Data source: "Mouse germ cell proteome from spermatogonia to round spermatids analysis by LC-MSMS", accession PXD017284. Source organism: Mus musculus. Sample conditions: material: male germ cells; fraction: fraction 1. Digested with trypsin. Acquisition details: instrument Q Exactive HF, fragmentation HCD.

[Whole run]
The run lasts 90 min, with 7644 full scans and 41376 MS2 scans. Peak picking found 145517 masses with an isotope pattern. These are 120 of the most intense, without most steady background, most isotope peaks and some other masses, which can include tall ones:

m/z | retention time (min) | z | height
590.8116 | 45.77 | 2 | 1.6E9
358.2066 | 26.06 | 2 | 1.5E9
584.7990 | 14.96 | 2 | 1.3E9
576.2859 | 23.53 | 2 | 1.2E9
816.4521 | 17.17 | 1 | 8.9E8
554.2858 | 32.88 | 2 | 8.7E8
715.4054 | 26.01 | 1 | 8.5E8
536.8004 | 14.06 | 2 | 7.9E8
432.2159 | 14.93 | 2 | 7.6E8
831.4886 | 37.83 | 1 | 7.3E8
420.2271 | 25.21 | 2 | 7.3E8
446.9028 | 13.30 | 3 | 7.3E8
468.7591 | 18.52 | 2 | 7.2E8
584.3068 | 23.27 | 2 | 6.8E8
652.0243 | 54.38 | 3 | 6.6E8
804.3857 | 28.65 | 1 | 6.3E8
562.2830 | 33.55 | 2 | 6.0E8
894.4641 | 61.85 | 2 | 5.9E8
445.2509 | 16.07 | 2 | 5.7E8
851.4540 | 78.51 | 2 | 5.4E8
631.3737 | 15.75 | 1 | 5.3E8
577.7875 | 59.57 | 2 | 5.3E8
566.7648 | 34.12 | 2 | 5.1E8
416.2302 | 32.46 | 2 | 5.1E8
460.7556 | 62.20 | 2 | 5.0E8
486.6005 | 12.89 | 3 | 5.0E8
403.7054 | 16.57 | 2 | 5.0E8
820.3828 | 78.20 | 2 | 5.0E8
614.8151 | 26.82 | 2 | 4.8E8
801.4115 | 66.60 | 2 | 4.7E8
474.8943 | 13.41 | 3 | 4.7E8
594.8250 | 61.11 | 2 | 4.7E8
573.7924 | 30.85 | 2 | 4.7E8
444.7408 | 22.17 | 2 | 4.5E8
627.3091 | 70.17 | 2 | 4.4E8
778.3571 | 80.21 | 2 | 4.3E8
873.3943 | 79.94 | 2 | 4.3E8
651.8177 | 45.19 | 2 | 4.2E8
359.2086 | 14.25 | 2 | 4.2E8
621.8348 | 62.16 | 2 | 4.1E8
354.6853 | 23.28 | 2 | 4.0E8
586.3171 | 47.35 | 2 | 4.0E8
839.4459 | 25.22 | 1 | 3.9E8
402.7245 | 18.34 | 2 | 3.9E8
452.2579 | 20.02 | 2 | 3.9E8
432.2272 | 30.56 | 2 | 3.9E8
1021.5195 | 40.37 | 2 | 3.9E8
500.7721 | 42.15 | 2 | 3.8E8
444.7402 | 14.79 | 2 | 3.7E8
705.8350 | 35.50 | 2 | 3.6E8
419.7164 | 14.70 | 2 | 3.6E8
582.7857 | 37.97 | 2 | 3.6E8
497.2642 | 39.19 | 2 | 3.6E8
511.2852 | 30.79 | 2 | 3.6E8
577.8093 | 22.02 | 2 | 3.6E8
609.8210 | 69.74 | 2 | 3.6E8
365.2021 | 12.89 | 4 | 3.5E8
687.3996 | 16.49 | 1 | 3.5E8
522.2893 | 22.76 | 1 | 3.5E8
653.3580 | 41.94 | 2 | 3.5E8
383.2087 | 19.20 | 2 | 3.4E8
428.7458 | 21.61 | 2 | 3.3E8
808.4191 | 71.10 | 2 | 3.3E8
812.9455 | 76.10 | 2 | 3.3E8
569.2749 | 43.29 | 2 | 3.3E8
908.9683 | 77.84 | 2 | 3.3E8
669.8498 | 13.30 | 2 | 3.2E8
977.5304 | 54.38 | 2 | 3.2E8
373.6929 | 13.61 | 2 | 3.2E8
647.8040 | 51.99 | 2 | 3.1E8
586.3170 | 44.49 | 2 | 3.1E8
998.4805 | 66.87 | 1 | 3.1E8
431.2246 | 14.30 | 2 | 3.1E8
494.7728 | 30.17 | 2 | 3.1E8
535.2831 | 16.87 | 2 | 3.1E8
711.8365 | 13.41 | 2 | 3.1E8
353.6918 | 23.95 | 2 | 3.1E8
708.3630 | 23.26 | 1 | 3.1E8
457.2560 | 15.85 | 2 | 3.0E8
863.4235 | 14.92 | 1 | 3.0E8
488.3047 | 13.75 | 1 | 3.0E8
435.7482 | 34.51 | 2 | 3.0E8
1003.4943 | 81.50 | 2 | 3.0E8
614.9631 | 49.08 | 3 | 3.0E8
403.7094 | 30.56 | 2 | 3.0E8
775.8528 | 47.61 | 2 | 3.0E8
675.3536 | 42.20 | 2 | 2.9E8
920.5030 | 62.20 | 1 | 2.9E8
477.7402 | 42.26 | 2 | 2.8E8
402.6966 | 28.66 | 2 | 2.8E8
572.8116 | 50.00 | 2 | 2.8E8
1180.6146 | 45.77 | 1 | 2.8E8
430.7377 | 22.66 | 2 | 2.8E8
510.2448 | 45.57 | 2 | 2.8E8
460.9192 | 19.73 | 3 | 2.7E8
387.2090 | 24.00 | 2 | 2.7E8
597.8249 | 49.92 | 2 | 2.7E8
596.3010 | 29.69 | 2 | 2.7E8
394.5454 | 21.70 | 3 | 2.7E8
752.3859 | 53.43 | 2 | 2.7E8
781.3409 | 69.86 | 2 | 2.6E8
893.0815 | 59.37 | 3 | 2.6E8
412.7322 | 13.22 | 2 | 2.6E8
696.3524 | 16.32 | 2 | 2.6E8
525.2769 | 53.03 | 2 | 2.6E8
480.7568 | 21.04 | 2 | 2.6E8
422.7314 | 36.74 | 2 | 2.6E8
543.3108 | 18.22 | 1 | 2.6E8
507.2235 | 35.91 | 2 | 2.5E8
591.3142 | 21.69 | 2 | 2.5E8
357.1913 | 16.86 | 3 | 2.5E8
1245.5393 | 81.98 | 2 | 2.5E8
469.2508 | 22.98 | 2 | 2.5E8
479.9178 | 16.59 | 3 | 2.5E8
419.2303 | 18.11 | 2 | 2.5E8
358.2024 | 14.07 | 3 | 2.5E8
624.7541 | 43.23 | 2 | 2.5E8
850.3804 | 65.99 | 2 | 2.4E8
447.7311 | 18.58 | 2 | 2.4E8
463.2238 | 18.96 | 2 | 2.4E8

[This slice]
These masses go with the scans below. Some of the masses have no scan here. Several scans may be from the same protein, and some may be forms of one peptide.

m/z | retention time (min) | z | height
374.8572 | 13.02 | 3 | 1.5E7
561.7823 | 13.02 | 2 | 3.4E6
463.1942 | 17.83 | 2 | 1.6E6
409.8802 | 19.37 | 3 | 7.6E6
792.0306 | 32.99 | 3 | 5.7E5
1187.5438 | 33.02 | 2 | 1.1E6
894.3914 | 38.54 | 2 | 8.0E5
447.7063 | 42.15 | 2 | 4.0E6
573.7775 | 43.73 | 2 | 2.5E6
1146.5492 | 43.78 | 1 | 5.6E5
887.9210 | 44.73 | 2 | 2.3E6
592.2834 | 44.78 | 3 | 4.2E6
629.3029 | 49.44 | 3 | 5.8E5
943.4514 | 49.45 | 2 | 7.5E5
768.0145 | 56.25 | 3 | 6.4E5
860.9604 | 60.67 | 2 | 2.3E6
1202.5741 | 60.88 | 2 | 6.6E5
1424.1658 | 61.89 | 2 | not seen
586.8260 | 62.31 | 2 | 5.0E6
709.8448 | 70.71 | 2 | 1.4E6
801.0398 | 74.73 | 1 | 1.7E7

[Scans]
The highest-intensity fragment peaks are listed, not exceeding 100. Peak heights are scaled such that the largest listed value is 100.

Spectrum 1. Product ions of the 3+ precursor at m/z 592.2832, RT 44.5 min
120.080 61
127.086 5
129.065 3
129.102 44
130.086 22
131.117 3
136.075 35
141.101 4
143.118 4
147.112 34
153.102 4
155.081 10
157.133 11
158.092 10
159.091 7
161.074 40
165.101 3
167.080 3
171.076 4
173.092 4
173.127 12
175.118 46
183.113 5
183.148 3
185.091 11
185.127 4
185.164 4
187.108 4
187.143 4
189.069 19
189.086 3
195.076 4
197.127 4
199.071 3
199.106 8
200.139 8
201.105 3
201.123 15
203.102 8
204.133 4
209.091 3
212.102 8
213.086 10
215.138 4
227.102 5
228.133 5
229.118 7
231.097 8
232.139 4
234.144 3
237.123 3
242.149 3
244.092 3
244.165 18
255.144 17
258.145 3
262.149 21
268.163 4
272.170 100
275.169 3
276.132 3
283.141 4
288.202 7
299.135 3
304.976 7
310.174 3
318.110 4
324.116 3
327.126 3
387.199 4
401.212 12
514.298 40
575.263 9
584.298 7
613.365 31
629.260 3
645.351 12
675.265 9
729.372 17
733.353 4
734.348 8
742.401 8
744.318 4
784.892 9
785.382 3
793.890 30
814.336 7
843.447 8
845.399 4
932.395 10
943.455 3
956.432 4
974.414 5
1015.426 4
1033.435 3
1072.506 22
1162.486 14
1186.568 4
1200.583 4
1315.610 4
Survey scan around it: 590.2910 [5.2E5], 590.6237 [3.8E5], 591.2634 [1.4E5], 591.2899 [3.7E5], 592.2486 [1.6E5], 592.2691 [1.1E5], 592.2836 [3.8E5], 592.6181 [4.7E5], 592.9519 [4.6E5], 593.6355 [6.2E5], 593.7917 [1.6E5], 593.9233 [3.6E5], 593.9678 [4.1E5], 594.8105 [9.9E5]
First choice: GMETRPMETEVLEPR - near certain, 99%
Protein: Cleavage stimulation factor subunit 2 tau variant (Cstf2t, Q8C7E9)
Peaks accounted for: 175.118 (y1); 272.170 (y2); 401.212 (y3); 514.298 (y4); 613.365 (y5); 742.401 (y6); 843.447 (y7); 1200.583 (y10); 729.372 (y12^2); 793.890 (y13^2); 189.069 (b2); 318.110 (b3); 575.263 (b5); 932.395 (b8); 1033.435 (b9); 1162.486 (b10); 158.092 (y1-NH3); 255.144 (y2-NH3); 784.892 (y13-H2O^2); 785.382 (y13-NH3^2); 1015.426 (b9-H2O); 161.074 (a2); 199.106 (int. EP-CO); 201.123 (int. EV-CO); 203.102 (int. ET-CO); 209.091 (int. EP-H2O); 213.086 (int. ET-H2O); 227.102 (int. EP); 229.118 (int. EV); 231.097 (int. ET); 387.199 (int. ETR)

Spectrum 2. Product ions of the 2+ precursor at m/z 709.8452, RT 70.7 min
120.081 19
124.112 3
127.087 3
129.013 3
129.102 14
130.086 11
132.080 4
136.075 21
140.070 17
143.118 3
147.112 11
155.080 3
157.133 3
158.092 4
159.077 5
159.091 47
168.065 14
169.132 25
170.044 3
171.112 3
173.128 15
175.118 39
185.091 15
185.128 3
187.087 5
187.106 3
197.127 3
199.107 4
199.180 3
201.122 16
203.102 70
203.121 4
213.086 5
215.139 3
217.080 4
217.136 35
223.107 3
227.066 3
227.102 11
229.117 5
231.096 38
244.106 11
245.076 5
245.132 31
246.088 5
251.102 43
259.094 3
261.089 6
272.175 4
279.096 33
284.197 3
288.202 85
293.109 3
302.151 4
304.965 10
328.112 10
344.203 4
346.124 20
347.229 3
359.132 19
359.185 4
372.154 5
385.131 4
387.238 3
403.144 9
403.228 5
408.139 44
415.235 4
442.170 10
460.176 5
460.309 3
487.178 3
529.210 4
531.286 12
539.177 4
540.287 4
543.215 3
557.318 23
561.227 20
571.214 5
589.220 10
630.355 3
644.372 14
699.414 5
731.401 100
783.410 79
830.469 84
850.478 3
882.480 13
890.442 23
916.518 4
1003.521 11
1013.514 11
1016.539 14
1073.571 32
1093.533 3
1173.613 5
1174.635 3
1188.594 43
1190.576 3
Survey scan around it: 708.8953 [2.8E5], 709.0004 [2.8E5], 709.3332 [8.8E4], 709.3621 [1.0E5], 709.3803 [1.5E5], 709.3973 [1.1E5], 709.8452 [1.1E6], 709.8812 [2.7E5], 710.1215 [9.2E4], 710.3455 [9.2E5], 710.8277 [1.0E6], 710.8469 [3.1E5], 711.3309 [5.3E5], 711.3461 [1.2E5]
First choice: TEDGWVSLQDLR - near certain, 99%
Protein: DNA polymerase subunit gamma-1 (Polg, P54099)
Peaks accounted for: 175.118 (y1); 288.202 (y2); 403.228 (y3); 531.286 (y4); 644.372 (y5); 731.401 (y6); 830.469 (y7); 1016.539 (y8); 1073.571 (y9); 1188.594 (y10); 231.096 (b2); 346.124 (b3); 403.144 (b4); 589.220 (b5); 158.092 (y1-NH3); 213.086 (b2-H2O); 328.112 (b3-H2O); 385.131 (b4-H2O); 571.214 (b5-H2O); 203.102 (a2); 561.227 (a5); 173.128 (int. SL-CO); 187.106 (int. VS); 201.122 (int. SL); 217.080 (int. ED-CO); 227.066 (int. ED-H2O); 229.117 (int. DL); 244.106 (int. GW); 245.076 (int. ED); 359.132 (int. DGW); 159.091 (immonium W)

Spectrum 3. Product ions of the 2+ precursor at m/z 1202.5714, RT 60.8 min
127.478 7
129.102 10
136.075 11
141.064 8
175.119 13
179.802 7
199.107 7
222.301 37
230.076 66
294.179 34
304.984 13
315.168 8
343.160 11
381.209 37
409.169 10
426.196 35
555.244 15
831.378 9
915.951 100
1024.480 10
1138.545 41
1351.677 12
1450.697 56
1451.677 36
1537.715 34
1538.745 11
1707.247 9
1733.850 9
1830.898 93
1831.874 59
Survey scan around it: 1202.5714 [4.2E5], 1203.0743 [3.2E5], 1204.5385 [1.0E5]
First choice: DNLTEPPVSPTVESAAVTC(cam)PYR as its M+1 isotope - very likely, 90%
Protein: DNA polymerase subunit gamma-1 (Polg, P54099)
Peaks accounted for: 175.119 (y1); 1024.480 (y9); 1450.697 (y13); 1733.850 (y16); 1830.898 (y17); 915.951 (y17^2); 230.076 (b2); 343.160 (b3); 426.196 (b4-H2O); 555.244 (b5-H2O); 315.168 (a3); 199.107 (int. PT); 294.179 (int. PPV); 381.209 (int. PPVS); 136.075 (immonium Y)

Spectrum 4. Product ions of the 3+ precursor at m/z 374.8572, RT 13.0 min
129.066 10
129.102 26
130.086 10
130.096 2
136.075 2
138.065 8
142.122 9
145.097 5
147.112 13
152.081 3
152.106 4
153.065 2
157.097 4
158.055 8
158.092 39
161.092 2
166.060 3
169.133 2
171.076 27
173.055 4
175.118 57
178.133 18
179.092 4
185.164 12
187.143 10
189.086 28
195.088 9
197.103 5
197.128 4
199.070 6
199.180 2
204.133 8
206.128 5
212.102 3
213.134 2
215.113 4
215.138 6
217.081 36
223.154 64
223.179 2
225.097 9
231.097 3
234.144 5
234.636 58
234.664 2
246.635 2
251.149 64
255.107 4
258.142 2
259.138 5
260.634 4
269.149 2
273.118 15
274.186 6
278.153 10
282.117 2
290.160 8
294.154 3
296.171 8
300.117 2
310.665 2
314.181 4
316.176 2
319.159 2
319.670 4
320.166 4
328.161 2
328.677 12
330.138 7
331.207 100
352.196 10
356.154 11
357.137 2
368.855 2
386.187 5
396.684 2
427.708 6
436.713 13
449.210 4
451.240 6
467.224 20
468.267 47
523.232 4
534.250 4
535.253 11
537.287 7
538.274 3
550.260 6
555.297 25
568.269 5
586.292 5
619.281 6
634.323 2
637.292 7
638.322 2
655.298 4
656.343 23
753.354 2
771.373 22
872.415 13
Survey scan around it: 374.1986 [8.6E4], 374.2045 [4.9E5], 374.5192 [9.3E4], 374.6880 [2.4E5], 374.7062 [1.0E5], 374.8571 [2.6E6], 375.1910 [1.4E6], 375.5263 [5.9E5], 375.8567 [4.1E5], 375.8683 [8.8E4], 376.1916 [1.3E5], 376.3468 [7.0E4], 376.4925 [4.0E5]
First choice: HLTDTSHGVR - near certain, 99%
Protein: Integrator complex subunit 4 (Ints4, Q8CIM8)
Peaks accounted for: 175.118 (y1); 274.186 (y2); 331.207 (y3); 468.267 (y4); 234.636 (y4^2); 555.297 (y5); 278.153 (y5^2); 656.343 (y6); 328.677 (y6^2); 771.373 (y7); 386.187 (y7^2); 872.415 (y8); 436.713 (y8^2); 251.149 (b2); 352.196 (b3); 467.224 (b4); 568.269 (b5); 655.298 (b6); 396.684 (b7^2); 158.092 (y1-NH3); 314.181 (y3-NH3); 451.240 (y4-NH3); 537.287 (y5-H2O); 538.274 (y5-NH3); 269.149 (y5-H2O^2); 319.670 (y6-H2O^2); 320.166 (y6-NH3^2); 753.354 (y7-H2O); 427.708 (y8-H2O^2); 449.210 (b4-H2O); 550.260 (b5-H2O); 637.292 (b6-H2O); 223.154 (a2); 368.855 (precursor-H2O^3); 129.102 (int. GV-CO); 157.097 (int. GV); 161.092 (int. TS-CO); 171.076 (int. TS-H2O); 187.143 (int. LT-CO); 189.086 (int. TS); 195.088 (int. HG); 197.103 (int. SH-CO); 197.128 (int. LT-H2O); 199.070 (int. TD-H2O); 215.138 (int. LT); 217.081 (int. TD); 225.097 (int. SH); 282.117 (int. SHG); 294.154 (int. HGV)

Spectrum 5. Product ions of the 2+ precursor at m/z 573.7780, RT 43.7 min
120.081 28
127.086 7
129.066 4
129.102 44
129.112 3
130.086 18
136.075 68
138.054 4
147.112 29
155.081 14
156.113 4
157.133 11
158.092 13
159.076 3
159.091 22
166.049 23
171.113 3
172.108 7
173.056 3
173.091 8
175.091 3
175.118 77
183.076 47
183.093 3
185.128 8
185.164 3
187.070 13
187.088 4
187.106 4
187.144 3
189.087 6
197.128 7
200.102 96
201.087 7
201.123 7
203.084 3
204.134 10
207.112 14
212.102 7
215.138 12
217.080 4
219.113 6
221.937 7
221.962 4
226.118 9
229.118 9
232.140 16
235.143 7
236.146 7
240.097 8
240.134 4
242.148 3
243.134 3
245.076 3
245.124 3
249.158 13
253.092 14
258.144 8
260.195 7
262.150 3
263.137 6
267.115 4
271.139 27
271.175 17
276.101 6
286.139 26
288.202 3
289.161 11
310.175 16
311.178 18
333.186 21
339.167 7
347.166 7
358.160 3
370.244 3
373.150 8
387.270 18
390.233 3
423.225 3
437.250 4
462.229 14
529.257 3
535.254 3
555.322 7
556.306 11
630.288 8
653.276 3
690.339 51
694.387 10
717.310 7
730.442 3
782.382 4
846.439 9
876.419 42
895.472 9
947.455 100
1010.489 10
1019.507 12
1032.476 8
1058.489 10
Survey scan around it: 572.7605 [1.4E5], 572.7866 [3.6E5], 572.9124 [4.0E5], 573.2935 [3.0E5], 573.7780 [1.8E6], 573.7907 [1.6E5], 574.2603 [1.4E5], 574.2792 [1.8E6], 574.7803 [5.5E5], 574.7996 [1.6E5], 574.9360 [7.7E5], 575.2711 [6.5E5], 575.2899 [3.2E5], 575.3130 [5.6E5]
First choice: AQAWDLEASR - near certain, 99%
Protein: Nik-related protein kinase (Nrk, Q9R0G8)
Peaks accounted for: 175.118 (y1); 262.150 (y2); 333.186 (y3); 462.229 (y4); 690.339 (y6); 876.419 (y7); 947.455 (y8); 200.102 (b2); 271.139 (b3); 158.092 (y1-NH3); 245.124 (y2-NH3); 1058.489 (y9-NH3); 529.257 (y9-H2O^2); 183.076 (b2-NH3); 172.108 (a2); 159.076 (int. AS); 173.091 (int. EA-CO); 201.087 (int. EA); 201.123 (int. DL-CO); 215.138 (int. LE-CO); 229.118 (int. DL); 243.134 (int. LE); 358.160 (int. DLE); 373.150 (int. AWD); 129.112 (immonium R); 159.091 (immonium W)

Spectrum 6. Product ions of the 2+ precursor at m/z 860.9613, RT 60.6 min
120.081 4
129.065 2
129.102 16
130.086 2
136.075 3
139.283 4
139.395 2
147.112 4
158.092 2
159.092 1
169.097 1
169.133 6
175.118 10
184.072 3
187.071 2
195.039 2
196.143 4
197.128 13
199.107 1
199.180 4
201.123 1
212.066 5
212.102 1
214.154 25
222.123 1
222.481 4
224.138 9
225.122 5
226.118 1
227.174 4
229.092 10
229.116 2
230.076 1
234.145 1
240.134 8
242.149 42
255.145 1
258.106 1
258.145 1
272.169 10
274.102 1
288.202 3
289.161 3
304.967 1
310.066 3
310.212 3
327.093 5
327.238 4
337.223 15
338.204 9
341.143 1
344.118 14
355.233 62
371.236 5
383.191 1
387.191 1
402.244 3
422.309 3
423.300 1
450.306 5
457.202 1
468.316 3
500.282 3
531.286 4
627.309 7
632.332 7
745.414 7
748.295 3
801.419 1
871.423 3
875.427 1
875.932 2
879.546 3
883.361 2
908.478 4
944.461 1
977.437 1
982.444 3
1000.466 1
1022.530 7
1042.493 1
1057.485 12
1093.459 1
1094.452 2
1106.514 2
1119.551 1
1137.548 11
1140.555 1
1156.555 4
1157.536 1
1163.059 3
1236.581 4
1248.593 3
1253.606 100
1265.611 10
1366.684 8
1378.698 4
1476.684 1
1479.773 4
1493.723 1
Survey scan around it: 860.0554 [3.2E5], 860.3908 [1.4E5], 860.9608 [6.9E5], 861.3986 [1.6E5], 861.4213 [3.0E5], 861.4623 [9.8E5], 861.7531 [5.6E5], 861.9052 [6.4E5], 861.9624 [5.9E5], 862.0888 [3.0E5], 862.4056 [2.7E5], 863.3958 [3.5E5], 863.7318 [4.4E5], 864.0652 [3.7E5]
First choice: QLLIPVGEQNEEVPR - near certain, 99%
Protein: Nik-related protein kinase (Nrk, Q9R0G8)
Peaks accounted for: 175.118 (y1); 272.169 (y2); 371.236 (y3); 500.282 (y4); 871.423 (y7); 1000.466 (y8); 1057.485 (y9); 1156.555 (y10); 1253.606 (y11); 627.309 (y11^2); 1366.684 (y12); 1479.773 (y13); 242.149 (b2); 355.233 (b3); 468.316 (b4); 158.092 (y1-NH3); 255.145 (y2-NH3); 1236.581 (y11-NH3); 224.138 (b2-H2O); 225.122 (b2-NH3); 337.223 (b3-H2O); 338.204 (b3-NH3); 450.306 (b4-H2O); 214.154 (a2); 327.238 (a3); 169.133 (int. PV-CO); 187.071 (int. GE); 197.128 (int. PV); 199.180 (int. LL-CO); 201.123 (int. EV-CO); 227.174 (int. LL); 229.116 (int. EV); 258.106 (int. EQ); 310.212 (int. IPV); 383.191 (int. PVGE)
Probable co-eluting peptide: NNDLQDNYLTELNR (2+), giving 229.092 (b2); 289.161 (y2); 344.118 (b3); 402.244 (y3); 457.202 (b4); 531.286 (y4); 632.332 (y5); 745.414 (y6); 908.478 (y7); 1137.548 (y9); 1265.611 (y10); 1378.698 (y11); 1493.723 (y12)

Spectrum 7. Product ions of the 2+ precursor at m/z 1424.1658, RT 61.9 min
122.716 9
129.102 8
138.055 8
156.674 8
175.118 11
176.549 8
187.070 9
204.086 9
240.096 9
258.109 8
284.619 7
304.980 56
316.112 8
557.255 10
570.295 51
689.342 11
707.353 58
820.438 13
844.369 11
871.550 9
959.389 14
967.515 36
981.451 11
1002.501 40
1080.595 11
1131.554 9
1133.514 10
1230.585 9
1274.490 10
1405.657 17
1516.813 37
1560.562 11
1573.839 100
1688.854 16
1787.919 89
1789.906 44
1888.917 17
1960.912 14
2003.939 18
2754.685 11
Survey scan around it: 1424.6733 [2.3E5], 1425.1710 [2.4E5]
First choice: IGEEQSAEDAEDGPPELLFIHGGHTAK - very likely, 90%
Protein: Histone-binding protein RBBP7 (Rbbp7, Q60973)
Peaks accounted for: 570.295 (y6); 707.353 (y7); 820.438 (y8); 967.515 (y9); 1080.595 (y10); 1516.813 (y14); 1573.839 (y15); 1688.854 (y16); 1888.917 (y18); 2003.939 (y19); 1002.501 (y19^2); 557.255 (b5); 844.369 (b8); 959.389 (b9); 1274.490 (b12); 129.102 (y1-H2O); 689.342 (y7-H2O); 187.070 (int. GE); 240.096 (int. EQ-H2O); 258.109 (int. EQ); 316.112 (int. GEE)

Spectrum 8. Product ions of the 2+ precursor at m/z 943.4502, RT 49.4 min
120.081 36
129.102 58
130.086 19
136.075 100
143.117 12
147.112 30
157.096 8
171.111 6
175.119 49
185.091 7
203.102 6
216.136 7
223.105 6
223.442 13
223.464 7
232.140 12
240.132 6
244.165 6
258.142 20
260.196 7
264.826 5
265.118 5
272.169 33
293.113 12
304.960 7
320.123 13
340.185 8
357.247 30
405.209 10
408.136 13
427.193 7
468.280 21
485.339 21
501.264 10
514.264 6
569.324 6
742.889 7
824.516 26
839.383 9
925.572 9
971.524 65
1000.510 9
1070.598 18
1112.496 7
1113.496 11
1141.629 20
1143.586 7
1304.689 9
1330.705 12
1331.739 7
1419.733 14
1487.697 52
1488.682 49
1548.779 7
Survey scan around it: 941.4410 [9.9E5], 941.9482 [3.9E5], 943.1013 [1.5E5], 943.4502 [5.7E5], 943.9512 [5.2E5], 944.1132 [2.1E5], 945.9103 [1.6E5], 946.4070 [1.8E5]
First choice: SSYEDYTDTPLEKPLK - near certain, 99%
Protein: Bromodomain-containing protein 9 (Brd9, Q3UQU0)
Peaks accounted for: 147.112 (y1); 260.196 (y2); 357.247 (y3); 485.339 (y4); 824.516 (y7); 925.572 (y8); 1141.629 (y10); 1304.689 (y11); 1419.733 (y12); 1548.779 (y13); 129.102 (y1-H2O); 130.086 (y1-NH3); 320.123 (b3-H2O); 340.185 (int. PLE); 408.136 (int. YED); 468.280 (int. PLEK); 136.075 (immonium Y)

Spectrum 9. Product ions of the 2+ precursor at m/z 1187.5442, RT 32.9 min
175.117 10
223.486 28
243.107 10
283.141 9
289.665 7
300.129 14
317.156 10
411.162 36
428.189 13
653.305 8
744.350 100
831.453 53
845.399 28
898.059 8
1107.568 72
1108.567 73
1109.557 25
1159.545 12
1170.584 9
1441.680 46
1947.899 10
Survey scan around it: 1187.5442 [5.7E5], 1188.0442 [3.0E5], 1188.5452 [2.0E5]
First choice: QGGGQPSSFSPGQSQVTPQDQEK - very likely, 90%
Protein: Cleavage stimulation factor subunit 2 tau variant (Cstf2t, Q8C7E9)
Peaks accounted for: 744.350 (y6); 845.399 (y7); 1159.545 (y10); 1441.680 (y13); 243.107 (b3); 300.129 (b4); 428.189 (b5); 411.162 (b5-NH3); 283.141 (int. GQP)

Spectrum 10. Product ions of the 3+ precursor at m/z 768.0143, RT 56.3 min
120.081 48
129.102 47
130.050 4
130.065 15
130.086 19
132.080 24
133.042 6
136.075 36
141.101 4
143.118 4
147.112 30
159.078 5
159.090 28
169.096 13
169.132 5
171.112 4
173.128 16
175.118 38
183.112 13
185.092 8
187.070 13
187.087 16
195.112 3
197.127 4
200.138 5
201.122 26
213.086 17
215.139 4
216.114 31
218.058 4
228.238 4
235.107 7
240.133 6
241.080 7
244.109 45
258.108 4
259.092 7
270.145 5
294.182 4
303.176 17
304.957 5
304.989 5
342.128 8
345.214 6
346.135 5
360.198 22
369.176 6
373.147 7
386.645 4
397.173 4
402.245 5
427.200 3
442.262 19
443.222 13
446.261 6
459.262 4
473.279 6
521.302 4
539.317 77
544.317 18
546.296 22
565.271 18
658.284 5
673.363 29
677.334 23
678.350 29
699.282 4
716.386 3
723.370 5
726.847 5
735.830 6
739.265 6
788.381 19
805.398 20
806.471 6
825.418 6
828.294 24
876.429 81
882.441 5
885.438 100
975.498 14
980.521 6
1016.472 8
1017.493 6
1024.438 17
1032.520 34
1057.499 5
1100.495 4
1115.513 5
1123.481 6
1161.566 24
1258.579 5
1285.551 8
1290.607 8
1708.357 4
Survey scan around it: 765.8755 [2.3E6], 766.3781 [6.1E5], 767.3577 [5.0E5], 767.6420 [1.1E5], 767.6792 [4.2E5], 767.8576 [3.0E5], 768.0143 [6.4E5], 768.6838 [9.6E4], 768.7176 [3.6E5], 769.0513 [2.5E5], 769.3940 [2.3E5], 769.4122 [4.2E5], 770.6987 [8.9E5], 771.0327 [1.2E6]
First choice: GLHEQIFGC(cam)GGEMPDEAAVQR as its M+1 isotope - near certain, 99%
Protein: DNA polymerase subunit gamma-1 (Polg, P54099)
Peaks accounted for: 175.118 (y1); 303.176 (y2); 402.245 (y3); 473.279 (y4); 544.317 (y5); 673.363 (y6); 788.381 (y7); 885.438 (y8); 443.222 (y8^2); 1016.472 (y9); 171.112 (b2); 565.271 (b5); 678.350 (b6); 825.418 (b7); 882.441 (b8); 1285.551 (b12); 143.118 (a2); 342.128 (int. PDE); 120.081 (immonium F); 133.042 (immonium C(cam))

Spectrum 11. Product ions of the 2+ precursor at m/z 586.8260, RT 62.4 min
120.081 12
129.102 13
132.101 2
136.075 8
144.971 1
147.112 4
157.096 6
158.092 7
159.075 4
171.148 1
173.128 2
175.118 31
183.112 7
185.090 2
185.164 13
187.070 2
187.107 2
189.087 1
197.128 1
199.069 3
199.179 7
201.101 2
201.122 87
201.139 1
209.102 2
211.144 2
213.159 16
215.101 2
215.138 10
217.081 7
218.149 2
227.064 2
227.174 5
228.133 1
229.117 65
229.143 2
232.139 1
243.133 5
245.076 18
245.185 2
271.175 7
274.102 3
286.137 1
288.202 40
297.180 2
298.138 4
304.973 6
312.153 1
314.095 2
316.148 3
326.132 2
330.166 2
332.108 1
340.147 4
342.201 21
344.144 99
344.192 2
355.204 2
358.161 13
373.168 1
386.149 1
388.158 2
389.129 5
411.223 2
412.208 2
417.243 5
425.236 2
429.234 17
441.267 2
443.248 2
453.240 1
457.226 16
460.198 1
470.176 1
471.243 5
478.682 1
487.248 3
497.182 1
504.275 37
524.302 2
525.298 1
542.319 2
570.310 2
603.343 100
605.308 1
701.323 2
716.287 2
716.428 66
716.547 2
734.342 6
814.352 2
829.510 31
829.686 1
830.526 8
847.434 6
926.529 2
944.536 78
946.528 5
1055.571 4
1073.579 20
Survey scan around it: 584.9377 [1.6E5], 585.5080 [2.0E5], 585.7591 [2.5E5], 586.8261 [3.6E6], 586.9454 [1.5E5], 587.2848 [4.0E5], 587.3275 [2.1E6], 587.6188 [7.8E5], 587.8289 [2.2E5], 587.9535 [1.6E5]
First choice: VEDLIVSELR - near certain, 99%
Protein: Inositol monophosphatase 2 (Impa2, Q91UZ5)
Peaks accounted for: 175.118 (y1); 288.202 (y2); 417.243 (y3); 504.275 (y4); 603.343 (y5); 716.428 (y6); 829.510 (y7); 944.536 (y8); 1073.579 (y9); 229.117 (b2); 344.144 (b3); 457.226 (b4); 570.310 (b5); 158.092 (y1-NH3); 271.175 (y2-NH3); 487.248 (y4-NH3); 926.529 (y8-H2O); 1055.571 (y9-H2O); 326.132 (b3-H2O); 201.122 (a2); 316.148 (a3); 429.234 (a4); 542.319 (a5); 185.164 (int. IV-CO); 187.107 (int. VS); 189.087 (int. SE-CO); 199.069 (int. SE-H2O); 199.179 (int. LI-CO); 213.159 (int. IV); 215.138 (int. EL-CO); 217.081 (int. SE); 227.064 (int. ED-H2O); 227.174 (int. LI); 243.133 (int. EL); 245.076 (int. ED); 312.153 (int. SEL-H2O); 330.166 (int. SEL); 340.147 (int. EDL-H2O); 342.201 (int. DLI); 358.161 (int. EDL); 441.267 (int. DLIV); 471.243 (int. EDLI)

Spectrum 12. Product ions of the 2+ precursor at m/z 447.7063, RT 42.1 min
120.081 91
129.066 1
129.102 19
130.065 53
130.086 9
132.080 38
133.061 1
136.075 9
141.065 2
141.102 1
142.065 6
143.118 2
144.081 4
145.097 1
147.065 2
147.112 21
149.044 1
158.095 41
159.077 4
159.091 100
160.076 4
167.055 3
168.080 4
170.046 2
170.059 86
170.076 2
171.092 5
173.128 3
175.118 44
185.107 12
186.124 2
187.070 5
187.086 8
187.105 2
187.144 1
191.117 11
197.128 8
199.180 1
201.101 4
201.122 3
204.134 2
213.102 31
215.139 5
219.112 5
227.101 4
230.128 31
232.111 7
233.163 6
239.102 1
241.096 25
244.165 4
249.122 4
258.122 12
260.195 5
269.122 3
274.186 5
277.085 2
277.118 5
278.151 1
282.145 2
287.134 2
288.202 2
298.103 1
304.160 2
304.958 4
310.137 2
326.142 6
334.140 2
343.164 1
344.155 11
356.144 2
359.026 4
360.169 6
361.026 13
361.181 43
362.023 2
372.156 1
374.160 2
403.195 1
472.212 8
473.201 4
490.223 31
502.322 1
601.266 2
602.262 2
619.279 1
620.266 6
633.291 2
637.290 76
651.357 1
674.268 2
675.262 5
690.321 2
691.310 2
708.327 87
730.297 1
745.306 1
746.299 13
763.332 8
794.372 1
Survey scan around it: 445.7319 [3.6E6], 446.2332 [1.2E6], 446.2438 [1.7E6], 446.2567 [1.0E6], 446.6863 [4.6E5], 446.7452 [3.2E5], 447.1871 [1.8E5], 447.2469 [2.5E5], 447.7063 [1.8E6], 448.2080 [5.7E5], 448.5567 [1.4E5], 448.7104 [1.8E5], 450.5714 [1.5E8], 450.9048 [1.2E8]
First choice: WAFEGER - near certain, 99%
Protein: Mevalonate kinase (Mvk, Q9R008)
Peaks accounted for: 175.118 (y1); 304.160 (y2); 361.181 (y3); 490.223 (y4); 637.290 (y5); 708.327 (y6); 258.122 (b2); 287.134 (y2-NH3); 344.155 (y3-NH3); 472.212 (y4-H2O); 473.201 (y4-NH3); 619.279 (y5-H2O); 620.266 (y5-NH3); 690.321 (y6-H2O); 230.128 (a2); 159.077 (int. EG-CO); 187.070 (int. EG); 191.117 (int. AF-CO); 219.112 (int. AF); 249.122 (int. FE-CO); 277.118 (int. FE); 334.140 (int. FEG); 120.081 (immonium F); 159.091 (immonium W)

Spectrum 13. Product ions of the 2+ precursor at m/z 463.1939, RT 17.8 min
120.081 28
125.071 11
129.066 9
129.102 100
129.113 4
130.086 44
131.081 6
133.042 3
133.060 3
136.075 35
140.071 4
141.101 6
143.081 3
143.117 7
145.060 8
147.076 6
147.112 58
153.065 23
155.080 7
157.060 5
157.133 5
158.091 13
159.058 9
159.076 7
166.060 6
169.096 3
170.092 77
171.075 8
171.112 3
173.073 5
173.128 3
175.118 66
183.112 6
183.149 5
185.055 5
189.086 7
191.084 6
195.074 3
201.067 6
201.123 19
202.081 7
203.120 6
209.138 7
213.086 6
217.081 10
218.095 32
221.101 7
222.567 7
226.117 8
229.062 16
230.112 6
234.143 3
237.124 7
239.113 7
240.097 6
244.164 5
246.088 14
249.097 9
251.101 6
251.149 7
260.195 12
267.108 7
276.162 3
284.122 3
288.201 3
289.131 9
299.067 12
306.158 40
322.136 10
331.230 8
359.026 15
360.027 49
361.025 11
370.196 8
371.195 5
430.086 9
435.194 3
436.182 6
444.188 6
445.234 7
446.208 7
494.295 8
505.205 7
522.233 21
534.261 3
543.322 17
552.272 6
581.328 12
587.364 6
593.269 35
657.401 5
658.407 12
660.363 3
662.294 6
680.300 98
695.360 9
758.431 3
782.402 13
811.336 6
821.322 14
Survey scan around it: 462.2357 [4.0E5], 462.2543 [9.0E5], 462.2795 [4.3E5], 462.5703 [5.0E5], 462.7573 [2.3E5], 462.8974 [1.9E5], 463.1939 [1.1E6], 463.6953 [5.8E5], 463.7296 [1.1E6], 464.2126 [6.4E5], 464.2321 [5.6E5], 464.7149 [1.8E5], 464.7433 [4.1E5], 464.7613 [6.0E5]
First choice: NMSASEMR - near certain, 99%
Protein: Spastin (Spast, Q9QYY8)
Peaks accounted for: 175.118 (y1); 306.158 (y2); 435.194 (y3); 522.233 (y4); 593.269 (y5); 680.300 (y6); 811.336 (y7); 246.088 (b2); 158.091 (y1-NH3); 289.131 (y2-NH3); 505.205 (y4-NH3); 662.294 (y6-H2O); 229.062 (b2-NH3); 218.095 (a2); 129.113 (immonium R)

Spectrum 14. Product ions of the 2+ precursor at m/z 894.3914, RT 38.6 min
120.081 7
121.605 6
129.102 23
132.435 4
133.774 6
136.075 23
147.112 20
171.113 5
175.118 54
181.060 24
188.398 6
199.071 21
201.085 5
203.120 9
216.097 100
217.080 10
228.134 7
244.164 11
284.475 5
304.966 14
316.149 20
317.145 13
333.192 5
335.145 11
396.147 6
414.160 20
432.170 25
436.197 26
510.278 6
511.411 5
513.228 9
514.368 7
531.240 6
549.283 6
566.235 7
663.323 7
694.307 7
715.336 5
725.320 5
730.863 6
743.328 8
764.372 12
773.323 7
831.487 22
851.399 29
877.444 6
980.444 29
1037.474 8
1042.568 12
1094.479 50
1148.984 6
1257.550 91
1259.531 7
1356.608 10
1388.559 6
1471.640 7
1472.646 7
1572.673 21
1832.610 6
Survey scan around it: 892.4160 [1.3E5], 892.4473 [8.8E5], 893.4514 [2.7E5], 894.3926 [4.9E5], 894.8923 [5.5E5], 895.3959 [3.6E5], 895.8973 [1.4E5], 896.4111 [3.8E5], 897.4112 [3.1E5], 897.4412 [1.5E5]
First choice: SQTDVYNESTNLTC(cam)R - near certain, 99%
Protein: Spastin (Spast, Q9QYY8)
Peaks accounted for: 175.118 (y1); 335.145 (y2); 436.197 (y3); 549.283 (y4); 663.323 (y5); 764.372 (y6); 851.399 (y7); 980.444 (y8); 1094.479 (y9); 1257.550 (y10); 1356.608 (y11); 1471.640 (y12); 1572.673 (y13); 216.097 (b2); 317.145 (b3); 432.170 (b4); 531.240 (b5); 694.307 (b6); 199.071 (b2-NH3); 414.160 (b4-H2O); 513.228 (b5-H2O); 217.080 (int. TD); 228.134 (int. NL); 316.149 (int. TDV); 136.075 (immonium Y); 1472.646 (y12 M+1)

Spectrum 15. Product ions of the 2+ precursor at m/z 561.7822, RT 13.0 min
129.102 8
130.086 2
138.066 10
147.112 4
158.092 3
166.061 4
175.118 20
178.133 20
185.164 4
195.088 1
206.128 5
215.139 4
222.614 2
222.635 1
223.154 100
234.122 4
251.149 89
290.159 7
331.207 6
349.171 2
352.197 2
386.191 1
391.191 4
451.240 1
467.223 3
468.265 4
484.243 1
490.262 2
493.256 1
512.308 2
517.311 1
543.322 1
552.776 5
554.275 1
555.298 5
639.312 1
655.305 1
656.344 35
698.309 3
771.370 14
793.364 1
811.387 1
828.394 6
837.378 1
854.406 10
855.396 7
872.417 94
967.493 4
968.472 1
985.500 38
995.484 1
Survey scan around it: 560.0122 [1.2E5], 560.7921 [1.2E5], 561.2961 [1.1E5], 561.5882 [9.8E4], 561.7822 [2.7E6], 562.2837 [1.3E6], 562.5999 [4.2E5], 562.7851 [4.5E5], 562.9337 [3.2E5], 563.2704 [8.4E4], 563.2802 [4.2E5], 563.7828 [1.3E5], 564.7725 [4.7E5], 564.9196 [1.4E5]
The same neutral mass as scan 4, in a different charge state and at about the same time. The peaks in common include scan 4's y1, y3, y4, y5, y6, y7, y7^2 and y8.
First choice: HLTDTSHGVR - near certain, 99%
Protein: Integrator complex subunit 4 (Ints4, Q8CIM8)
Peaks accounted for: 175.118 (y1); 331.207 (y3); 468.265 (y4); 555.298 (y5); 656.344 (y6); 771.370 (y7); 386.191 (y7^2); 872.417 (y8); 985.500 (y9); 493.256 (y9^2); 251.149 (b2); 352.197 (b3); 467.223 (b4); 655.305 (b6); 158.092 (y1-NH3); 451.240 (y4-NH3); 639.312 (y6-NH3); 854.406 (y8-H2O); 855.396 (y8-NH3); 967.493 (y9-H2O); 968.472 (y9-NH3); 223.154 (a2); 552.776 (precursor-H2O^2); 195.088 (int. HG); 215.139 (int. LT)

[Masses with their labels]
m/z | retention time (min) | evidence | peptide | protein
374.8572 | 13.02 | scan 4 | HLTDTSHGVR | Ints4
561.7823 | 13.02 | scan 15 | HLTDTSHGVR | Ints4
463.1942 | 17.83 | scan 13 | NMSASEMR | Spast
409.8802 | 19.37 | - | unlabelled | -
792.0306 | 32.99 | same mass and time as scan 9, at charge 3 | QGGGQPSSFSPGQSQVTPQDQEK | Cstf2t
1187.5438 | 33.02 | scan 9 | QGGGQPSSFSPGQSQVTPQDQEK | Cstf2t
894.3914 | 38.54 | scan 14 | SQTDVYNESTNLTC(cam)R | Spast
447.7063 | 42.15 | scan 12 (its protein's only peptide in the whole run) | WAFEGER | Mvk (rests on one peptide)
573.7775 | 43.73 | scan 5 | AQAWDLEASR | Nrk
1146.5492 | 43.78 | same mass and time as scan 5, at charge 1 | AQAWDLEASR | Nrk
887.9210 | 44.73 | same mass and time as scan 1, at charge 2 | GMETRPMETEVLEPR | Cstf2t
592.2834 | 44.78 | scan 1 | GMETRPMETEVLEPR | Cstf2t
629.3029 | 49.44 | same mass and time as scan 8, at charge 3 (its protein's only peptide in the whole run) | SSYEDYTDTPLEKPLK | Brd9 (rests on one peptide)
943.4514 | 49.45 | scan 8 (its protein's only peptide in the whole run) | SSYEDYTDTPLEKPLK | Brd9 (rests on one peptide)
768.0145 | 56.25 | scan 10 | GLHEQIFGC(cam)GGEMPDEAAVQR as its M+1 isotope | Polg
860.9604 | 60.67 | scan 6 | QLLIPVGEQNEEVPR | Nrk
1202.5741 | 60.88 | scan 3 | DNLTEPPVSPTVESAAVTC(cam)PYR as its M+1 isotope | Polg
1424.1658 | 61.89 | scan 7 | IGEEQSAEDAEDGPPELLFIHGGHTAK | Rbbp7
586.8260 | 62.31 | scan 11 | VEDLIVSELR | Impa2
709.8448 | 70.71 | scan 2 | TEDGWVSLQDLR | Polg
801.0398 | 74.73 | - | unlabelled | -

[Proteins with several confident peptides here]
- Scans 1 and 9: 2 peptides of Cleavage stimulation factor subunit 2 tau variant (Cstf2t, Q8C7E9). These scans cover residues 427-441 and 570-592 of its 632 residues.
- Scans 2, 3 and 10: 3 peptides of DNA polymerase subunit gamma-1 (Polg, P54099). These scans cover residues 65-85, 611-632 and 994-1005 of its 1218 residues.
- Scans 5 and 6: 2 peptides of Nik-related protein kinase (Nrk, Q9R0G8). These scans cover residues 598-622 of its 1455 residues.
- Scans 13 and 14: 2 peptides of Spastin (Spast, Q9QYY8). These scans cover residues 205-219 and 569-576 of its 614 residues.